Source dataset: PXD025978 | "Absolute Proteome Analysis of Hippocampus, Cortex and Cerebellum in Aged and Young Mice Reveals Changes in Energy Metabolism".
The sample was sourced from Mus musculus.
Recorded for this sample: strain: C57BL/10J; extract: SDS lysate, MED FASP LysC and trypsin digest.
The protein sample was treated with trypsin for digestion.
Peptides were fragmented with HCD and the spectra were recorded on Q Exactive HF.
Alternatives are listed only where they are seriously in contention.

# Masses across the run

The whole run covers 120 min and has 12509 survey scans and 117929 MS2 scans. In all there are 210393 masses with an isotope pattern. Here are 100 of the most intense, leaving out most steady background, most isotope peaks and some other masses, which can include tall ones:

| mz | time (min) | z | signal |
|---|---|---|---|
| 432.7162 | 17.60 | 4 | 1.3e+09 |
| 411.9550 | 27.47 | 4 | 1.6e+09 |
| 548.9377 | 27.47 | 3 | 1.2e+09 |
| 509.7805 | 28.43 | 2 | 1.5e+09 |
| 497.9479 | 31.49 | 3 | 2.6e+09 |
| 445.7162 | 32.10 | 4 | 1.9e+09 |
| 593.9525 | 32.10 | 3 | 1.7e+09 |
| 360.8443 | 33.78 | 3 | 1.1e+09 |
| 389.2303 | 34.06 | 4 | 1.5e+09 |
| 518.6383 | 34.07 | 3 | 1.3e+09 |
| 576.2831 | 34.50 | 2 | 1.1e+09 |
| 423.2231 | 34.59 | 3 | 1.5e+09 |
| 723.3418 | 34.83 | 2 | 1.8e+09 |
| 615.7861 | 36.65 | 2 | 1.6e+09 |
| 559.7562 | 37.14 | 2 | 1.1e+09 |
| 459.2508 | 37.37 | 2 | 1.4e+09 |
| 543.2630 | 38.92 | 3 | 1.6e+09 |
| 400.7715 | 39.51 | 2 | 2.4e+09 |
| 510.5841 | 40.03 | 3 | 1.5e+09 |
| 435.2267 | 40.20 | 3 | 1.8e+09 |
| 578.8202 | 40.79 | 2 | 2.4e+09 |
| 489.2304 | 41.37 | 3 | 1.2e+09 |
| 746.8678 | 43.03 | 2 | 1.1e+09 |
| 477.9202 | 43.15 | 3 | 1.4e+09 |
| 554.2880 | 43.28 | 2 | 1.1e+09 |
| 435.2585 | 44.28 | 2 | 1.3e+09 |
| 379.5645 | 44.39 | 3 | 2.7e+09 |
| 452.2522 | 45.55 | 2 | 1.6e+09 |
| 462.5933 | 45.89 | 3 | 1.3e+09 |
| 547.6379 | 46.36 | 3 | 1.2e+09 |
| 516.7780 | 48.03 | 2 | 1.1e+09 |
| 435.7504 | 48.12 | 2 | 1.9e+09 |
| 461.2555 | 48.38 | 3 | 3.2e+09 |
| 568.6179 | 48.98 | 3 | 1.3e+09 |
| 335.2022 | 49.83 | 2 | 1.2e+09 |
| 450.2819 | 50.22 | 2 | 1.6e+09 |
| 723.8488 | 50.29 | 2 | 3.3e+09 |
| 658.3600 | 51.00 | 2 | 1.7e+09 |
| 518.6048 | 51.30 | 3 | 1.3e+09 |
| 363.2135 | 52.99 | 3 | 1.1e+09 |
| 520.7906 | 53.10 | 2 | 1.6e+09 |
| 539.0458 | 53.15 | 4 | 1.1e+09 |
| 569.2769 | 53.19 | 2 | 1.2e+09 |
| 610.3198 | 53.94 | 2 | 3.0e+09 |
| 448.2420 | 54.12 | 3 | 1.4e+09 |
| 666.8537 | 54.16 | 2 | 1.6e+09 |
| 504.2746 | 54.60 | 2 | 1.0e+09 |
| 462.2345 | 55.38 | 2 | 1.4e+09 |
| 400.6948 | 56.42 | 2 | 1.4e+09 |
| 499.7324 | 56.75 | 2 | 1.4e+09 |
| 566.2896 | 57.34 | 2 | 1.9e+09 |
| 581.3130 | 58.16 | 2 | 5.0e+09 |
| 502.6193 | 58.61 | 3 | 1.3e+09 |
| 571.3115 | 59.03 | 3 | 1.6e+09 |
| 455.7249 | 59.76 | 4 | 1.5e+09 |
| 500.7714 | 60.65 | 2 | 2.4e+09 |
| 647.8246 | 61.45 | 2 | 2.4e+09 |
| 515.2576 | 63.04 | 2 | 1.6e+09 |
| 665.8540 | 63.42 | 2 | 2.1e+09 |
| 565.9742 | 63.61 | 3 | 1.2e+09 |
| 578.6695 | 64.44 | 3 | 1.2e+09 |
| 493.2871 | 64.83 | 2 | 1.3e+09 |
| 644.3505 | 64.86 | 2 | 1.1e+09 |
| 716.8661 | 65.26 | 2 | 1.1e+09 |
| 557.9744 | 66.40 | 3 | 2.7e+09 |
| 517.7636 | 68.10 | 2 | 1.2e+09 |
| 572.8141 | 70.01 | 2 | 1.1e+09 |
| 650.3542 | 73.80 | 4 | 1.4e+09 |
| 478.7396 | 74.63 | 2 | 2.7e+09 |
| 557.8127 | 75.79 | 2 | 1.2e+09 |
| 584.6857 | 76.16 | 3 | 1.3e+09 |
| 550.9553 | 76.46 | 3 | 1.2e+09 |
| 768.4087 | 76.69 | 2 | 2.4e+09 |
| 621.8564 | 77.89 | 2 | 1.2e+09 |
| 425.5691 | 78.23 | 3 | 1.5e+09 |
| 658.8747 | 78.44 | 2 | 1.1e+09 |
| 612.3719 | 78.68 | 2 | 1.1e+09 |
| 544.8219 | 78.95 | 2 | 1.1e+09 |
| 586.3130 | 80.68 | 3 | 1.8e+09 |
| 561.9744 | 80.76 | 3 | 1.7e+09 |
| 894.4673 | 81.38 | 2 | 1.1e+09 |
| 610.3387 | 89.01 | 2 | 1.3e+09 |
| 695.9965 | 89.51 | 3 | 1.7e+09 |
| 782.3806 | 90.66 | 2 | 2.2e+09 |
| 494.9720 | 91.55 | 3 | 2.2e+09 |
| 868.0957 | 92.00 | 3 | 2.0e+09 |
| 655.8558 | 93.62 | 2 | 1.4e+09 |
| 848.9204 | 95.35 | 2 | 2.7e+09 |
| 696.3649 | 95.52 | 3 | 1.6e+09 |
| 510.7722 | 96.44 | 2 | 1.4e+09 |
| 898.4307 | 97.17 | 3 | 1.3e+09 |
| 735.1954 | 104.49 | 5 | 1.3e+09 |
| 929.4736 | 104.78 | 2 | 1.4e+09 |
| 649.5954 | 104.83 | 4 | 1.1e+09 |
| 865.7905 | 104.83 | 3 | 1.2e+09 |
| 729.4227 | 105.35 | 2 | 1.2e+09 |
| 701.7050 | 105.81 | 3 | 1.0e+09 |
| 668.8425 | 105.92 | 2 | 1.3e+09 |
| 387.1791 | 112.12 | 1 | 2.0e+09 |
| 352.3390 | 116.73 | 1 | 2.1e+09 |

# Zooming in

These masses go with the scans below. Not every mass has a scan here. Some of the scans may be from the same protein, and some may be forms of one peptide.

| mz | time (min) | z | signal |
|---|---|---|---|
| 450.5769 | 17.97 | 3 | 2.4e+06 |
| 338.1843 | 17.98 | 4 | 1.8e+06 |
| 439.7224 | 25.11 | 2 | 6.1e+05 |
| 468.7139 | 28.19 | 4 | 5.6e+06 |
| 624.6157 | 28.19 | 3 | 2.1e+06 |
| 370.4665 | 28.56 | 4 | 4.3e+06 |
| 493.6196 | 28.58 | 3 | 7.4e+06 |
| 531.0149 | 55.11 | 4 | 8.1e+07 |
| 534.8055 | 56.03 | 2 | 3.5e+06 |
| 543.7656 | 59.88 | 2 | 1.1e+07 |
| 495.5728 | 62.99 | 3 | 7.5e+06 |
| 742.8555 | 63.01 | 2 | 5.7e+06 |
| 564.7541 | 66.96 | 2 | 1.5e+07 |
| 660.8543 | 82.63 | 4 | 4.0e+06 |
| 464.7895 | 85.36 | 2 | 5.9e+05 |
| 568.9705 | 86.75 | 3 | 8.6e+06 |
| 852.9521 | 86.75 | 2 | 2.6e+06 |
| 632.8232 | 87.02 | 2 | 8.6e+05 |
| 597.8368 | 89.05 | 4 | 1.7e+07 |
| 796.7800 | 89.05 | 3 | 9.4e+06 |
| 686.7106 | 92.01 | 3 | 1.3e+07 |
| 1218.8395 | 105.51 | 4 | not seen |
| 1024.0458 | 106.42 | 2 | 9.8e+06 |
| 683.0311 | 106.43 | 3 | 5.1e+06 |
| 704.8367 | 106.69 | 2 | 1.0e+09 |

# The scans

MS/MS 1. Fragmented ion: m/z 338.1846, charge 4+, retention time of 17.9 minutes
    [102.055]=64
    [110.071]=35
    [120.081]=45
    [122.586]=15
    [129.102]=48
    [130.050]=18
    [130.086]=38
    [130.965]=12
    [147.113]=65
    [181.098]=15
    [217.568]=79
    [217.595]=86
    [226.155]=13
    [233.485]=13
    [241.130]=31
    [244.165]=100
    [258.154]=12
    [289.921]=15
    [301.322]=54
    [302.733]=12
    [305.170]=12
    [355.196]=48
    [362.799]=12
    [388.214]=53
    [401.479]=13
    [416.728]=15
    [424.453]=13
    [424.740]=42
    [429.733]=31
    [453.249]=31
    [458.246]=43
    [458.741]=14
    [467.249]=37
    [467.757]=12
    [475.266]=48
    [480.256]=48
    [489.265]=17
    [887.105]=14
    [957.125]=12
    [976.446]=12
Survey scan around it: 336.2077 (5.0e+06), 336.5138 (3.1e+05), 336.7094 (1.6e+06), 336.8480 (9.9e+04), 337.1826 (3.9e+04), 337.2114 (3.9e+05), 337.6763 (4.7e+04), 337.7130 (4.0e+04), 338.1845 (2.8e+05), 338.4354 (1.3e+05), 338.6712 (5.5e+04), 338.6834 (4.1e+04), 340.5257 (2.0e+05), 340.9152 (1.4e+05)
Possible identities: {"TRVFRDTTEPK": "secure"}
Protein: Active breakpoint cluster region-related protein (Abr, Q5SSL4)
Peak assignments:
244.165: y2
147.113: y1
102.055: immonium E
388.214: b6^2
129.102: y1-18
480.256: b8-18^2
355.196: y3-18
120.081: immonium F
130.086: y1-17
241.130: b2-17
429.733: b7-18^2
489.265: b8^2
122.586: y2^2
226.155: y2-18
258.154: b2

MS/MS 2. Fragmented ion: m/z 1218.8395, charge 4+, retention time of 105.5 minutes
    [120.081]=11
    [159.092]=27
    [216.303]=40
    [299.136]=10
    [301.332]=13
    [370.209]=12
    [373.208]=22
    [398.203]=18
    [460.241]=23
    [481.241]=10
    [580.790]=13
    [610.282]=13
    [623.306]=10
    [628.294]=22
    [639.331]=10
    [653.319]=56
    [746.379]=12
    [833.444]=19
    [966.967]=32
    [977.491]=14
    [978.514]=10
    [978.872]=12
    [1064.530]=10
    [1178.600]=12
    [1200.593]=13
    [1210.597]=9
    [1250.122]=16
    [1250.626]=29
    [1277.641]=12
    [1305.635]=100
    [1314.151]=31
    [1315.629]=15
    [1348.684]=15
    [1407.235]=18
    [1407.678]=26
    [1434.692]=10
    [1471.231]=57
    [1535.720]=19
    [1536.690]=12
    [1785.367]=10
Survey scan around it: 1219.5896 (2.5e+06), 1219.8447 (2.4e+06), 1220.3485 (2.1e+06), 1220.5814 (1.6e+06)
Possible identities: unknown

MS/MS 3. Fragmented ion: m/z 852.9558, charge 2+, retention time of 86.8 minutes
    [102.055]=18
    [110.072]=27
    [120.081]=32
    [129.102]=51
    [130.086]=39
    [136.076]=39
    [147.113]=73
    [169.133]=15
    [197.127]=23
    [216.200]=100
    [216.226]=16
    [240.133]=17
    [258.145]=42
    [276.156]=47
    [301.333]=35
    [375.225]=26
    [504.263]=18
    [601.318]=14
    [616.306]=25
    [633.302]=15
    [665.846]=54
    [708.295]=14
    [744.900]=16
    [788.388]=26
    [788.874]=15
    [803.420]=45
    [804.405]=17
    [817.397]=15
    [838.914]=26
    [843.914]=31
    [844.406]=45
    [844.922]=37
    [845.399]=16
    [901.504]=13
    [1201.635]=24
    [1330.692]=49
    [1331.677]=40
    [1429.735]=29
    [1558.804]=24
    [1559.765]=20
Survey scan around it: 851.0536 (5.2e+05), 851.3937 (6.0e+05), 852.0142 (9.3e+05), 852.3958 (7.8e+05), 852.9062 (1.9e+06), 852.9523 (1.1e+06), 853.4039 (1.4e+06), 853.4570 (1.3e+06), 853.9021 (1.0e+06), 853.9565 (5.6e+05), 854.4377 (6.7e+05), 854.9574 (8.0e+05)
Possible identities: {"VPYIVRQCIEEVEK": "secure"}
Protein: Active breakpoint cluster region-related protein (Abr, Q5SSL4)
Peak assignments:
147.113: y1
665.846: b11^2
129.102: y1-18
1330.692: b11
276.156: y2
803.420: y13^2
258.145: y2-18
136.076: immonium Y
130.086: y1-17
1429.735: b12
375.225: y3
1558.804: b13
1201.635: b10
197.127: b2
504.263: y4
102.055: immonium E
169.133: a2
633.302: y5
601.318: b10^2

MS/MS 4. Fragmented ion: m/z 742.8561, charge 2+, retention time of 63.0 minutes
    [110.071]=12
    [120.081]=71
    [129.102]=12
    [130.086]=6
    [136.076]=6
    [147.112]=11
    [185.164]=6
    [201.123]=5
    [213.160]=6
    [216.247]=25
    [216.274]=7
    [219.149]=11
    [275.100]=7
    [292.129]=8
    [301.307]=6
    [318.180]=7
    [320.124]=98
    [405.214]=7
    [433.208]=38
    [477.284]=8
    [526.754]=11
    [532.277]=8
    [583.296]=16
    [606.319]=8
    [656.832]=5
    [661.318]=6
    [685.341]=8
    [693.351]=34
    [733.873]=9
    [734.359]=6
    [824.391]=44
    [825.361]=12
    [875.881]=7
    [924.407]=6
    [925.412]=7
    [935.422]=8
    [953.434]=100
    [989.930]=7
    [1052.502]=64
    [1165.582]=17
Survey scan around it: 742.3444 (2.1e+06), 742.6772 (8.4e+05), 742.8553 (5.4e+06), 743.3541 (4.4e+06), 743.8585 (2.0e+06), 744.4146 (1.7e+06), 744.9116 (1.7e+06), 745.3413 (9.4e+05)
Possible identities: {"DGFLVEMSESSRK": "secure"}
Protein: Active breakpoint cluster region-related protein (Abr, Q5SSL4)
Peak assignments:
953.434: y8
320.124: b3
120.081: immonium F
1052.502: y9
824.391: y7
433.208: b4
693.351: y6
1165.582: y10
583.296: y10^2
129.102: y1-18
526.754: y9^2
147.112: y1
685.341: y12^2
606.319: y5
532.277: b5
935.422: y8-18
292.129: a3
405.214: a4
318.180: internal GFL
185.164: internal LV-28
130.086: y1-17
213.160: internal LV
661.318: b6
656.832: y11^2

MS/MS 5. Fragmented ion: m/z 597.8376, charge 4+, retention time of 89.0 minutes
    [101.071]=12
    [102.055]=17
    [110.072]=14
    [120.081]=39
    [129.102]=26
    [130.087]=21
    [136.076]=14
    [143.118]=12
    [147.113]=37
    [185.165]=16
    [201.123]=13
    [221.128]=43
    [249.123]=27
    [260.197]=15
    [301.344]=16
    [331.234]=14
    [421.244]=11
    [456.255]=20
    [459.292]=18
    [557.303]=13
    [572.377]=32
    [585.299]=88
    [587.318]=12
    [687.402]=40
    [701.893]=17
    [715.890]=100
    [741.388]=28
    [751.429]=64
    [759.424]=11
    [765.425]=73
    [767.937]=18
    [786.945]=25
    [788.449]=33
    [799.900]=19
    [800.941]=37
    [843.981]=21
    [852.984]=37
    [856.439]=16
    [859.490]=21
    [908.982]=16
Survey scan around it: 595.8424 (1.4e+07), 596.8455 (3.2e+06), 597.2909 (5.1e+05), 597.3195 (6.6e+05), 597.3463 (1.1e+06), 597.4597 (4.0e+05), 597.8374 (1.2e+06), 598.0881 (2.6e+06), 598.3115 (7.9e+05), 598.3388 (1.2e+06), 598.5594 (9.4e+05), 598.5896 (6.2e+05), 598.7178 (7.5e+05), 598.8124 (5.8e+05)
Possible identities: {"RGIEEVGIYRISGVATDIQALK": "secure"}
Protein: Active breakpoint cluster region-related protein (Abr, Q5SSL4)
Peak assignments:
715.890: b13^2
585.299: b5
765.425: b14^2
687.402: y6
147.113: y1
800.941: b15^2
852.984: y16^2
788.449: y7
572.377: y5
741.388: b7
129.102: y1-18
843.981: y16-18^2
859.490: y8
130.087: y1-17
456.255: b4
459.292: y4
767.937: y14^2
102.055: immonium E
908.982: b17^2
260.197: y2
136.076: immonium Y
331.234: y3
201.123: internal IS
557.303: a5
587.318: b10^2
101.071: immonium Q
759.424: y14-17^2
421.244: y8-18^2

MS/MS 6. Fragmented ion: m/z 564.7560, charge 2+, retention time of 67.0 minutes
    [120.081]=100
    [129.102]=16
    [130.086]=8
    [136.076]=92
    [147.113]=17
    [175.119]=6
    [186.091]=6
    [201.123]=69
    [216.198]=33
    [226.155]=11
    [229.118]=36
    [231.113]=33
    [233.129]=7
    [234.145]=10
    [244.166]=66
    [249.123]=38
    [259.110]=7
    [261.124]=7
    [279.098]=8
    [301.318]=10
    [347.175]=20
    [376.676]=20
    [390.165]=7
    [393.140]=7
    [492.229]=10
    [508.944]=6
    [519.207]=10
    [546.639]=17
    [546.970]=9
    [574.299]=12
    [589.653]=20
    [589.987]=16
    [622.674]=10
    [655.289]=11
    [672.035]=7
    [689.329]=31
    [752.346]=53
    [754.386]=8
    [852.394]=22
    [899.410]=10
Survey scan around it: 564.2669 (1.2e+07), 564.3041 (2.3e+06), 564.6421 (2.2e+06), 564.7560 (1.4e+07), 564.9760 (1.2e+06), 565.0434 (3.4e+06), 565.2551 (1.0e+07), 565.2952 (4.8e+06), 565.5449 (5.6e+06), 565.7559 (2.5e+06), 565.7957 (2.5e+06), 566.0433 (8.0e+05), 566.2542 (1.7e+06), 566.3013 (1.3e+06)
Possible identities: {"EFYDNLCPK": "secure"}
Protein: Active breakpoint cluster region-related protein (Abr, Q5SSL4)
Peak assignments:
120.081: immonium F
136.076: immonium Y
244.166: y2
249.123: a2
689.329: y6
852.394: y7
347.175: y3
147.113: y1
129.102: y1-18
574.299: y5
226.155: y2-18
130.086: y1-17
279.098: internal YD
259.110: b2-18
393.140: internal YDN
Probable co-eluting peptide: DLFPYEESK, 2+, precursor 564.27. Ions: b2 229.118, y2 234.145, y4 492.229, y5 655.289, y6 752.346, y7 899.410

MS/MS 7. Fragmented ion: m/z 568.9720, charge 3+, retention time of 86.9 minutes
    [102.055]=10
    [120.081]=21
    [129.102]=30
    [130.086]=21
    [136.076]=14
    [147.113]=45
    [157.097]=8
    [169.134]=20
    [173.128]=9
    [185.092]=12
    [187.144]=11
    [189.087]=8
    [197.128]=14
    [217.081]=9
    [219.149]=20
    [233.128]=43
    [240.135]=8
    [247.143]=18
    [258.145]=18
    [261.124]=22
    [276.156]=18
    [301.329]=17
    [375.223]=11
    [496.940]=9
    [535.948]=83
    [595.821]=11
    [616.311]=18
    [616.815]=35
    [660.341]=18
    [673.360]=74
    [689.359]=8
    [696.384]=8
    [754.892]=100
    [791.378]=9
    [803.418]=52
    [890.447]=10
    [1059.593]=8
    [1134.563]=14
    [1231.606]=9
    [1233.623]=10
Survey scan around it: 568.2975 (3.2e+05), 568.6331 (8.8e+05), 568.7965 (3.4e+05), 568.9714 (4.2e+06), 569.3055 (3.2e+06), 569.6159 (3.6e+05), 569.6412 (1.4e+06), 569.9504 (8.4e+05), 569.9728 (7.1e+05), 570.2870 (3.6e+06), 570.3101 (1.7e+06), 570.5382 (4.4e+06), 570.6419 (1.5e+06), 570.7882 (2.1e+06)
The same neutral mass as scan 3, at another charge and at about the same time. Recurring here: scan 3's b2, y1, y2, y3 and y13^2.
Possible identities: {"VPYIVRQCIEEVEK": "secure"}
Protein: Active breakpoint cluster region-related protein (Abr, Q5SSL4)
Peak assignments:
754.892: y12^2
535.948: y13^3
673.360: y11^2
803.418: y13^2
147.113: y1
233.128: internal PY-28
616.815: y10^2
129.102: y1-18
261.124: internal PY
130.086: y1-17
169.134: a2
258.145: y2-18
276.156: y2
197.128: b2
136.076: immonium Y
375.223: y3
102.055: immonium E

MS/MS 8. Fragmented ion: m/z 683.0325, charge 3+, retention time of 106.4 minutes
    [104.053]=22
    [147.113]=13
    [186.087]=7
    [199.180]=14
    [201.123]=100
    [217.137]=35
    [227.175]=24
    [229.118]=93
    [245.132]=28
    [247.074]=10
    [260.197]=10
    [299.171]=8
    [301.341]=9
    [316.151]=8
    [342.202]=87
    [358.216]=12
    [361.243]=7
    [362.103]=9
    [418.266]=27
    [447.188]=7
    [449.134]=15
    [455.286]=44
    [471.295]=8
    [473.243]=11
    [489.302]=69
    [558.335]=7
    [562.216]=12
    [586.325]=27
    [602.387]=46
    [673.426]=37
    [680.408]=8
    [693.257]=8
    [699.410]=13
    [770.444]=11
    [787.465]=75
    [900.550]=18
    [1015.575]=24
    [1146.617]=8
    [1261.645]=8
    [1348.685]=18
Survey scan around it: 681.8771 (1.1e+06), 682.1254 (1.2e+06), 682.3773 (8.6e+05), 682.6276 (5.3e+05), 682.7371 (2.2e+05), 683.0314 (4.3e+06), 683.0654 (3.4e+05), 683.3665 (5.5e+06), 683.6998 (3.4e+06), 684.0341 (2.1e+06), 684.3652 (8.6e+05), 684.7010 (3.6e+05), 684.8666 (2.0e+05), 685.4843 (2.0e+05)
Possible identities: {"DILLMLSDMDINAIAGTLK": "secure"}
Protein: Active breakpoint cluster region-related protein (Abr, Q5SSL4)
Peak assignments:
201.123: a2
229.118: b2
342.202: b3
787.465: y8
489.302: y5
602.387: y6
455.286: b4
673.426: y7
217.137: internal LM-28
245.132: internal LM
418.266: y4
586.325: b5
1015.575: y10
227.175: internal IL
104.053: immonium M
1348.685: y13
900.550: y9
449.134: internal SDMD
199.180: internal IL-28
699.410: b6
147.113: y1
358.216: internal LLM
770.444: y8-17
260.197: y2
247.074: internal DM
362.103: internal DMD
316.151: internal LSD
471.295: y5-18
1261.645: y12
1146.617: y11
299.171: internal INA
447.188: internal MLSD
558.335: a5
361.243: y3
186.087: internal NA

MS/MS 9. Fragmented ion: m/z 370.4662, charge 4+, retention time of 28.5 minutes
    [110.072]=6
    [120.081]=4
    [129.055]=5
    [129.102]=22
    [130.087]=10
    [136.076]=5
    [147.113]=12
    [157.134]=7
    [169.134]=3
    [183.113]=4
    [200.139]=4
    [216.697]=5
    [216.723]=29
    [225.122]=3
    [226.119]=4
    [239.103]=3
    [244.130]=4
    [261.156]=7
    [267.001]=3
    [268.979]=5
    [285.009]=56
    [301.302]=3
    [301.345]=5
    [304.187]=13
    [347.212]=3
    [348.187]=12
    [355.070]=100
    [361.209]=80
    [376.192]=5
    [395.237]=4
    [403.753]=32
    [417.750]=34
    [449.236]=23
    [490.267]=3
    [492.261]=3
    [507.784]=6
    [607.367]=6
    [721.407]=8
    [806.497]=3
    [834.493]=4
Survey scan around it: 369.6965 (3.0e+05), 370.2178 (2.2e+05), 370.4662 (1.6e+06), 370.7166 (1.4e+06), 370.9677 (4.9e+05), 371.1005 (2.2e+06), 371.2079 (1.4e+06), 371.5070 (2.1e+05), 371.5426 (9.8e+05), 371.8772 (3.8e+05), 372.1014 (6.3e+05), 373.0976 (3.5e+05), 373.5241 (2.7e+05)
Possible identities: {"LRTVHNIPVTSNK": "secure"}
Protein: Active breakpoint cluster region-related protein (Abr, Q5SSL4)
Peak assignments:
361.209: b6^2
417.750: b7^2
449.236: y4
129.102: y1-18
304.187: b5^2
147.113: y1
348.187: y3
130.087: y1-17
721.407: b6
261.156: y2
110.072: immonium H
607.367: b5
244.130: y2-17
834.493: b7
225.122: y4^2
806.497: a7

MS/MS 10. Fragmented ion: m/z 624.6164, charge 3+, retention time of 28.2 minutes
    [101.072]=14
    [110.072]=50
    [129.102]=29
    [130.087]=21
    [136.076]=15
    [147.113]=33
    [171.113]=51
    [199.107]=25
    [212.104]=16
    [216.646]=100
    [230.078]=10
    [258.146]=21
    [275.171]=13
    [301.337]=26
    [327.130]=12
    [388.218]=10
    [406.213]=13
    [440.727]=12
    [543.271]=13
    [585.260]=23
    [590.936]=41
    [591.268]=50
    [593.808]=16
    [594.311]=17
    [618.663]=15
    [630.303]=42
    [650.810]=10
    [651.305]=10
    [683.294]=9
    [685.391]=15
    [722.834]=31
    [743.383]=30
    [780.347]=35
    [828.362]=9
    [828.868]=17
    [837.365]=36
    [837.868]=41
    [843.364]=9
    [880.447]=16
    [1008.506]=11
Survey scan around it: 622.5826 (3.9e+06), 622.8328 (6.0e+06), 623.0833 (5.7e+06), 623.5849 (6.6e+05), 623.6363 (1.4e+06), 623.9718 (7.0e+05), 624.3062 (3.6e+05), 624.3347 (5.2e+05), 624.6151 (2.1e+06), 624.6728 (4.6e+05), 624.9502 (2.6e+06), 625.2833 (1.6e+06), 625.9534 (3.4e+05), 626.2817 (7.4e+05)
Possible identities: {"TPNDGSYEQHISHMQK": "secure"}
Protein: C2 domain-containing protein 5 (C2cd5, Q7TPS5)
Peak assignments:
171.113: a2
110.072: immonium H
591.268: y15^3 iso1
630.303: y5
590.936: y15^3
837.868: y14^2 iso1
837.365: y14^2
780.347: y13^2
147.113: y1
722.834: y12^2
743.383: y6
129.102: y1-18
199.107: b2
258.146: y2-17
130.087: y1-17
828.868: y14-18^2 iso1
212.104: internal PN
880.447: y7
136.076: immonium Y
101.072: immonium Q
406.213: y3
275.171: y2
543.271: y4
327.130: internal PND
440.727: y7^2
1008.506: y8
230.078: internal ND
650.810: y10^2
828.362: y14-18^2

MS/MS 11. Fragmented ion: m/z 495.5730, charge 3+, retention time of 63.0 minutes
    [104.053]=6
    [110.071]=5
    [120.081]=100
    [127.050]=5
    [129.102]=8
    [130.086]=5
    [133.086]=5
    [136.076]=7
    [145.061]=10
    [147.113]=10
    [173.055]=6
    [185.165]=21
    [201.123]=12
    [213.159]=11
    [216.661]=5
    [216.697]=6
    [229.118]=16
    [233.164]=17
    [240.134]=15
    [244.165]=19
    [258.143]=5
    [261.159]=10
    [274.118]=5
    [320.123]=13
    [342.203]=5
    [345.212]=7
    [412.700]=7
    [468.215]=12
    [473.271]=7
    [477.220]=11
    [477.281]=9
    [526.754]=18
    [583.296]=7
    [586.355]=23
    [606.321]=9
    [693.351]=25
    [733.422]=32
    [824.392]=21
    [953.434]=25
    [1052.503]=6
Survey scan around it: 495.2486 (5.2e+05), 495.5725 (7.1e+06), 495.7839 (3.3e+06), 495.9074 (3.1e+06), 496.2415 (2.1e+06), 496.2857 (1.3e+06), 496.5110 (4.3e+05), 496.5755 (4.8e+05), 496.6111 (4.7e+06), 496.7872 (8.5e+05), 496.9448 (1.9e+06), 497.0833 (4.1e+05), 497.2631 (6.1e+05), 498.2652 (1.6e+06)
Same neutral mass as scan 4, in a different charge state and at about the same time. Recurring here: that scan's y1, y5, y6, y7, y8, y9, y9^2 and y10^2.
Possible identities: {"DGFLVEMSESSRK": "secure"}
Protein: Active breakpoint cluster region-related protein (Abr, Q5SSL4)
Peak assignments:
120.081: immonium F
693.351: y6
953.434: y8
824.392: y7
185.165: internal LV-28
526.754: y9^2
233.164: internal FL-28
229.118: internal VE
320.123: b3
468.215: y8-18^2
201.123: internal VE-28
477.220: y8^2
213.159: internal LV
145.061: a2
261.159: internal FL
147.113: y1
606.321: y5
477.281: y4
129.102: y1-18
583.296: y10^2
412.700: y7^2
1052.503: y9
104.053: immonium M
173.055: b2
342.203: internal LVE
130.086: y1-17

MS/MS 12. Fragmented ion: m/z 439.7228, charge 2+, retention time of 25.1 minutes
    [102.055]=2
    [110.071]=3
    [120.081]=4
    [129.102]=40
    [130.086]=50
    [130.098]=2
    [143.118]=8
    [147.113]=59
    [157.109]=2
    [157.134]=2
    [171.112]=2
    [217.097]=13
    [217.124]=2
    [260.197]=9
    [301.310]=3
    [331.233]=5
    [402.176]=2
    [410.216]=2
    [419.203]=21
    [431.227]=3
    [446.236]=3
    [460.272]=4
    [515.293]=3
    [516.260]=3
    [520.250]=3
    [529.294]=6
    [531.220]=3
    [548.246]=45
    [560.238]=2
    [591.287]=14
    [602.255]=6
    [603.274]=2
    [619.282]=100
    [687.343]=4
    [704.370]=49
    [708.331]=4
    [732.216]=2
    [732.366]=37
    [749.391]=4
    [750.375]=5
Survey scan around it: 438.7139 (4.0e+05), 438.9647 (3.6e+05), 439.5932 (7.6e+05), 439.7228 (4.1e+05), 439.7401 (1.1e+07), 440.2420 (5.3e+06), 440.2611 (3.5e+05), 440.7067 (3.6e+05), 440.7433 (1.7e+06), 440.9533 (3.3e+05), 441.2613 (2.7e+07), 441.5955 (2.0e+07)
Possible identities: no peptide assigned

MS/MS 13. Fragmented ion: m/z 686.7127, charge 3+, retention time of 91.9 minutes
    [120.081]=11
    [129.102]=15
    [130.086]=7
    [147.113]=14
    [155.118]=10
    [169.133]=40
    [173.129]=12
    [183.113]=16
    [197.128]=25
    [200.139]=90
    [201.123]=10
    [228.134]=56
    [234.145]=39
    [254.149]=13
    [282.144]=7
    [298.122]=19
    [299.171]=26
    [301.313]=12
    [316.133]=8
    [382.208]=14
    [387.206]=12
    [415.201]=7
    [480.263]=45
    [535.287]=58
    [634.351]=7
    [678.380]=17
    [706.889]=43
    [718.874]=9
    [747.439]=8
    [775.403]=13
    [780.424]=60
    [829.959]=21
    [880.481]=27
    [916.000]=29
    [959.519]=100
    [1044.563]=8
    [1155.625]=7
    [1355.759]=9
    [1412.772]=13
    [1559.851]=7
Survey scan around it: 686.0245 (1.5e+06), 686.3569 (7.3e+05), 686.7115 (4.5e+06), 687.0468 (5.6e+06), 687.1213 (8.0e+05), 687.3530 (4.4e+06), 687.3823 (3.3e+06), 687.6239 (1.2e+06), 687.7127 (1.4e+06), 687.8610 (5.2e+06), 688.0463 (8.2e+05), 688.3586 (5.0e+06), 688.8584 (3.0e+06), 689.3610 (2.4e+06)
Possible identities: {"NLATVFGPTLLRPSEVESK": "secure"}
Protein: Active breakpoint cluster region-related protein (Abr, Q5SSL4)
Peak assignments:
200.139: a2
780.424: y14^2
228.134: b2
706.889: y13^2
234.145: y2
916.000: y17^2
880.481: y16^2
299.171: b3
829.959: y15^2
678.380: y12^2
183.113: internal TV-18
129.102: y1-18
382.208: b4-18
147.113: y1
1412.772: y13
173.129: internal TV-28
120.081: immonium F
201.123: internal TV
1355.759: y12
1044.563: y9
130.086: y1-17
282.144: b3-17
1559.851: y14

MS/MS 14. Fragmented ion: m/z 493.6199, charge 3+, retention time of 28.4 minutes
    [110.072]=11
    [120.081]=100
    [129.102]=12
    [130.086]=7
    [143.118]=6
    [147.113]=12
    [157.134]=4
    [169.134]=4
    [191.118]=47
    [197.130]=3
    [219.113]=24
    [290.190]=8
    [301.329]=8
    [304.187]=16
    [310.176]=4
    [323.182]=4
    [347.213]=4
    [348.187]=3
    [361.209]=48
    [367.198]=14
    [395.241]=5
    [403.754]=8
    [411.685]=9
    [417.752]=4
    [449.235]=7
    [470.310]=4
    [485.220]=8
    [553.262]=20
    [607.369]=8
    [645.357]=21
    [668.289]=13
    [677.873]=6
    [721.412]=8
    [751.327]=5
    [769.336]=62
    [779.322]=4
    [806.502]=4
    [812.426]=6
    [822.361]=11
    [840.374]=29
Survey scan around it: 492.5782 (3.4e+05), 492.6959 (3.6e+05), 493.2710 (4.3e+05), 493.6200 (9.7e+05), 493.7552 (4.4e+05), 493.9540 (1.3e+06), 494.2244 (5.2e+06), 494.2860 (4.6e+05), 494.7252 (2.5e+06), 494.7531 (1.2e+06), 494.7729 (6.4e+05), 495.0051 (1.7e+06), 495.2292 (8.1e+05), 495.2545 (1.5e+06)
The same neutral mass as scan 9, in a different charge state and at about the same time. The peaks in common include scan 9's b5, b5^2, b6, b6^2, b7^2, y1, y3 and y4.
Possible identities: {"LRTVHNIPVTSNK": "secure"}
Protein: Active breakpoint cluster region-related protein (Abr, Q5SSL4)
Peak assignments:
361.209: b6^2
645.357: y6
304.187: b5^2
129.102: y1-18
147.113: y1
110.072: immonium H
607.369: b5
721.412: b6
449.235: y4
130.086: y1-17
470.310: b4
323.182: y6^2
417.752: b7^2
348.187: y3

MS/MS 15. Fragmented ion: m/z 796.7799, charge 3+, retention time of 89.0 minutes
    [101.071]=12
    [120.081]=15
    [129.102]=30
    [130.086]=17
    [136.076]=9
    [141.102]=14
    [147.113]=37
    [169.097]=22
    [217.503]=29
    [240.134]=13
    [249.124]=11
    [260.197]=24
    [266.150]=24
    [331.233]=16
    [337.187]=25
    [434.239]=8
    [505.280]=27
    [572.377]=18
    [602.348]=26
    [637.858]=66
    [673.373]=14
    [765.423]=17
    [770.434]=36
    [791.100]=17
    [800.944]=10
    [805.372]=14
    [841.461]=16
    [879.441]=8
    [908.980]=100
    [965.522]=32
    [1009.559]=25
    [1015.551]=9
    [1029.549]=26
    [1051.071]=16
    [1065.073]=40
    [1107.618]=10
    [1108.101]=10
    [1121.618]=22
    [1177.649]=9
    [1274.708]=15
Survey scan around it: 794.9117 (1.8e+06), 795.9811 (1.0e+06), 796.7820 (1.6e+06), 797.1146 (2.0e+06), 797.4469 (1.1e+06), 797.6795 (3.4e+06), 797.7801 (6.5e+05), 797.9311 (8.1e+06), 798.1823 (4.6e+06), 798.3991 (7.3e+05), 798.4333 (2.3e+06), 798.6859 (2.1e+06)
Same neutral mass as scan 5, at another charge and at about the same time. Shared peaks include that scan's b14^2, b15^2, b17^2, y1, y2, y3 and y5.
Possible identities: {"RGIEEVGIYRISGVATDIQALK": "probable"}
Protein: Active breakpoint cluster region-related protein (Abr, Q5SSL4)
Peak assignments:
908.980: b17^2
1065.073: b20^2
147.113: y1
770.434: y7-18
965.522: b18^2
129.102: y1-18
1029.549: b19^2
260.197: y2
1121.618: b21^2
572.377: y5
765.423: b14^2
791.100: prec-17^3
130.086: y1-17
331.233: y3
101.071: immonium Q
1108.101: y21-17^2
800.944: b15^2
1107.618: y21-18^2
136.076: immonium Y

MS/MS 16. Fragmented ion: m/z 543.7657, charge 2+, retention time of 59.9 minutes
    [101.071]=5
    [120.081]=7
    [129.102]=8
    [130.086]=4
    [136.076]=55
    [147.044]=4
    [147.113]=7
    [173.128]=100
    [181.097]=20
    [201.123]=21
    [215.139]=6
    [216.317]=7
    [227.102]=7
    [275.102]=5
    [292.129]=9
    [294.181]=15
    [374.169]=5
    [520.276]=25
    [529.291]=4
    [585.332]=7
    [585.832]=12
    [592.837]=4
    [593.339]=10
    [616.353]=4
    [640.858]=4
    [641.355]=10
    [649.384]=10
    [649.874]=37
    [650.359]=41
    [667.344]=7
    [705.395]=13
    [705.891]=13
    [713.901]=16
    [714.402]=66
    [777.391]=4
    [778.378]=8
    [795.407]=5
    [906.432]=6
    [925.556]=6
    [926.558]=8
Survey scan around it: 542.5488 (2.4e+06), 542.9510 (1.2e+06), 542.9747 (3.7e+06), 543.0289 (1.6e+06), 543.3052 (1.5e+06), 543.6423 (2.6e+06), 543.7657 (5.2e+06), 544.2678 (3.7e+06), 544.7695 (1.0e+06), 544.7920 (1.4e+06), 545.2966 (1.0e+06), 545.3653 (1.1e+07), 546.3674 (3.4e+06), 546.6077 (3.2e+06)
Possible identities: {"YQQFPEFK": "secure"}
Protein: Heme A synthase COX15 (Cox15, Q8BJ03)
Peak assignments:
136.076: immonium Y
520.276: y4
294.181: y2
292.129: b2
129.102: y1-18
778.378: y6-17
147.113: y1
667.344: y5
120.081: immonium F
906.432: y7-17
374.169: internal FPE
275.102: b2-17
795.407: y6
101.071: immonium Q
130.086: y1-17
777.391: y6-18

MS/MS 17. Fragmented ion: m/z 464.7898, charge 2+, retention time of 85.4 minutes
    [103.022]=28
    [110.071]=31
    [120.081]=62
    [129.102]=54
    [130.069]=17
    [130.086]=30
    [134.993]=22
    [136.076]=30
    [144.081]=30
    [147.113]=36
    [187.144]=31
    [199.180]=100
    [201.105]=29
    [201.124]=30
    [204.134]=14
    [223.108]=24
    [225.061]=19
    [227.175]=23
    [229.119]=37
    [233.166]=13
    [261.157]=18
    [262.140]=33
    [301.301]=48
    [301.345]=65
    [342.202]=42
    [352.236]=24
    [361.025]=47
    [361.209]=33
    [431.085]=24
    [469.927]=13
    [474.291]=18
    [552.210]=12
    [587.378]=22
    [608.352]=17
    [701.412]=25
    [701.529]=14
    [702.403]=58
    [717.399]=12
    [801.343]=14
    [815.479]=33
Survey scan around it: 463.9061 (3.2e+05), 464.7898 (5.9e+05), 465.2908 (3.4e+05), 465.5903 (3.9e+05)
Possible identities: {"LLDLLVDK": "secure"}
Protein: ATPase family, AAA domain containing 2B (Atad2b, E9Q166)
Peak assignments:
199.180: a2
702.403: y6
129.102: y1-18
342.202: b3
147.113: y1
262.140: y2
361.209: y3
815.479: y7
130.086: y1-17
227.175: b2
587.378: y5
474.291: y4

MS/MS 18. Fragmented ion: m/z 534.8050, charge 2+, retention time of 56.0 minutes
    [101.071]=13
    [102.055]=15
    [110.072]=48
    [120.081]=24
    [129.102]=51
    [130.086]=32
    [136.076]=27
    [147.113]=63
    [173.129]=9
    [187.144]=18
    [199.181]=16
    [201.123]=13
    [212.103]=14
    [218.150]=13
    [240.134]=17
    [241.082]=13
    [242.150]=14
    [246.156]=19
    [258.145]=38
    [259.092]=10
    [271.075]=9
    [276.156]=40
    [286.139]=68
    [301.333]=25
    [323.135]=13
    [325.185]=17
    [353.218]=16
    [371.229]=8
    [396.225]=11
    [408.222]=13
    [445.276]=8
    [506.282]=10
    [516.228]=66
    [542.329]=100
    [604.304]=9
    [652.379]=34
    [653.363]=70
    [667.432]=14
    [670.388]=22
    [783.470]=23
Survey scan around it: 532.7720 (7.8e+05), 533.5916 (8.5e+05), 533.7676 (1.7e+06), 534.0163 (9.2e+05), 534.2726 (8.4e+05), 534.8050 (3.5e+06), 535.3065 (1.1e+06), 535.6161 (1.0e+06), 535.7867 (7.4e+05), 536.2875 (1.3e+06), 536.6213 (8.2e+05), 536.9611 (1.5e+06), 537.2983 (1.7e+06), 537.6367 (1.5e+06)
Possible identities: {"GDLIQPNLAK": "secure"}
Protein: Divergent protein kinase domain 1B (Dipk1b, Q99ML4)
Peak assignments:
542.329: y5
653.363: y6-17
286.139: b3
147.113: y1
129.102: y1-18
258.145: a3
130.086: y1-17
783.470: y7
670.388: y6
325.185: internal PNL
212.103: internal PN
242.150: internal IQ
218.150: y2
101.071: immonium Q
201.123: y2-17
396.225: internal PNLA
445.276: y4

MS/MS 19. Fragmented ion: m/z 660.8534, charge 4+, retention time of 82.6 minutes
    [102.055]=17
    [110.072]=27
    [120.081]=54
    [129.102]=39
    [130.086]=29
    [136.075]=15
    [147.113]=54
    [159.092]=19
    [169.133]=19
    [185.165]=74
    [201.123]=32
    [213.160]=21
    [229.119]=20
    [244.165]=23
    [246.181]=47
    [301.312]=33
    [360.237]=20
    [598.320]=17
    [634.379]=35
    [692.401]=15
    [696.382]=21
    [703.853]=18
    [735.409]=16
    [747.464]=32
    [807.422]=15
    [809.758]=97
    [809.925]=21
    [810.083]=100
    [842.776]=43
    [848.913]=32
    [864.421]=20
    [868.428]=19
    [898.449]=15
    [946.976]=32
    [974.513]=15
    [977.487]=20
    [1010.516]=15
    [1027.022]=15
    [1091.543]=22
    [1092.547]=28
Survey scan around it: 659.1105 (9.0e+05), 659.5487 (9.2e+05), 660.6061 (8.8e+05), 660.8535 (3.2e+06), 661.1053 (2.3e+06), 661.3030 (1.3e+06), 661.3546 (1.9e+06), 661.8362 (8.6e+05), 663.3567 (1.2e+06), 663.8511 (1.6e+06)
Possible identities: {"IVAGRHLPVMDRASDLTDAFVEVK as its M+1 isotope": "probable"}
Protein: C2 domain-containing protein 5 (C2cd5, Q7TPS5)
Peak assignments:
809.758: y22^3
185.165: a2
120.081: immonium F
147.113: y1
246.181: y2
842.776: y23^3
129.102: y1-18
634.379: b6
848.913: y15^2
201.123: internal DL-28
747.464: b7
946.976: y17^2
130.086: y1-17
110.072: immonium H
809.925: b15^2
213.160: b2
229.119: internal DL
102.055: immonium E
807.422: y7
692.401: y6
974.513: b18^2
898.449: y16^2

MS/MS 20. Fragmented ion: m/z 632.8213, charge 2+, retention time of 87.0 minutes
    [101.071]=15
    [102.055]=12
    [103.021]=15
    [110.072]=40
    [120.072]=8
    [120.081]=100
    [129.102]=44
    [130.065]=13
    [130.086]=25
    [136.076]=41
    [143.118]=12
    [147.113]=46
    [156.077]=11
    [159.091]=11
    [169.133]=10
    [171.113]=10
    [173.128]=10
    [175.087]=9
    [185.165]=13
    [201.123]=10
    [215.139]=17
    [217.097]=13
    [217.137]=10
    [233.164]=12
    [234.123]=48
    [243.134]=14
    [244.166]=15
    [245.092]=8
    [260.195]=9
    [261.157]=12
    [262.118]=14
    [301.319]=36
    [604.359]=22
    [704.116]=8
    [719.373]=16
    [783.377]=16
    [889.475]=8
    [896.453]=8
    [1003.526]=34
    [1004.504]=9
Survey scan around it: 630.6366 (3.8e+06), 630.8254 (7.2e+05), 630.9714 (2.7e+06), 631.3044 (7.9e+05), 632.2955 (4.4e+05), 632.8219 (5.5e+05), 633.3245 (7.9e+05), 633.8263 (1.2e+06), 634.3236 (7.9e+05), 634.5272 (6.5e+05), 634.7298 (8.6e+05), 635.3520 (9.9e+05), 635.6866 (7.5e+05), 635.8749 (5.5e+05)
Possible identities: {"NFNGLCENLLK": "secure"}
Protein: C2 domain-containing protein 5 (C2cd5, Q7TPS5)
Peak assignments:
120.081: immonium F
234.123: a2
147.113: y1
129.102: y1-18
1003.526: y9
130.086: y1-17
719.373: y6
262.118: b2
102.055: immonium E
260.195: y2
889.475: y8
245.092: b2-17

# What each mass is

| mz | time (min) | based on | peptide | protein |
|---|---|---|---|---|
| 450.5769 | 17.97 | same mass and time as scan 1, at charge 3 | TRVFRDTTEPK | Abr |
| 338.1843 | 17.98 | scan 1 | TRVFRDTTEPK | Abr |
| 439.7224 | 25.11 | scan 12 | no label | - |
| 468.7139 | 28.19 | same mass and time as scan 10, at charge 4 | TPNDGSYEQHISHMQK | C2cd5 |
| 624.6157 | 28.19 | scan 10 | TPNDGSYEQHISHMQK | C2cd5 |
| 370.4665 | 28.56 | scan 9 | LRTVHNIPVTSNK | Abr |
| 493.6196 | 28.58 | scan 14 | LRTVHNIPVTSNK | Abr |
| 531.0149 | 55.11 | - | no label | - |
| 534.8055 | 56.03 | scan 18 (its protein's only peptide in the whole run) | GDLIQPNLAK | Dipk1b (rests on one peptide) |
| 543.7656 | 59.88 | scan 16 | YQQFPEFK | Cox15 |
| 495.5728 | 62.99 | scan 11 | DGFLVEMSESSRK | Abr |
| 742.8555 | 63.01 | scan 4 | DGFLVEMSESSRK | Abr |
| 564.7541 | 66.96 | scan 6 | EFYDNLCPK | Abr |
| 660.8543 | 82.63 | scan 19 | IVAGRHLPVMDRASDLTDAFVEVK as its M+1 isotope | C2cd5 |
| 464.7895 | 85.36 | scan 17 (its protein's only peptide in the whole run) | LLDLLVDK | Atad2b (rests on one peptide) |
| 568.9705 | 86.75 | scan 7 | VPYIVRQCIEEVEK | Abr |
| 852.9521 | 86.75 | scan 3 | VPYIVRQCIEEVEK | Abr |
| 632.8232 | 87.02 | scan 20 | NFNGLCENLLK | C2cd5 |
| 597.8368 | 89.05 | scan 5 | RGIEEVGIYRISGVATDIQALK | Abr |
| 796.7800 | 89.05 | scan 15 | RGIEEVGIYRISGVATDIQALK | Abr |
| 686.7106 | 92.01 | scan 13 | NLATVFGPTLLRPSEVESK | Abr |
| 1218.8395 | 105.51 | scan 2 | no label | - |
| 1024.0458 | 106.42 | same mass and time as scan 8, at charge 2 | DILLMLSDMDINAIAGTLK | Abr |
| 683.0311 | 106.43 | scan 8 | DILLMLSDMDINAIAGTLK | Abr |
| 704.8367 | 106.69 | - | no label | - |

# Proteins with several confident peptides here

- Scans 1, 3, 4, 5, 6, 7, 8, 9, 11, 13, 14 and 15: 8 peptides of Active breakpoint cluster region-related protein (Abr, Q5SSL4). These scans cover residues 152-160, 305-317, 482-494, 540-550, 660-695, 704-722 and 795-813 of its 859 residues.
- Scans 10, 19 and 20: 3 peptides of C2 domain-containing protein 5 (C2cd5, Q7TPS5). These scans cover residues 9-32, 601-616 and 746-756 of its 1016 residues.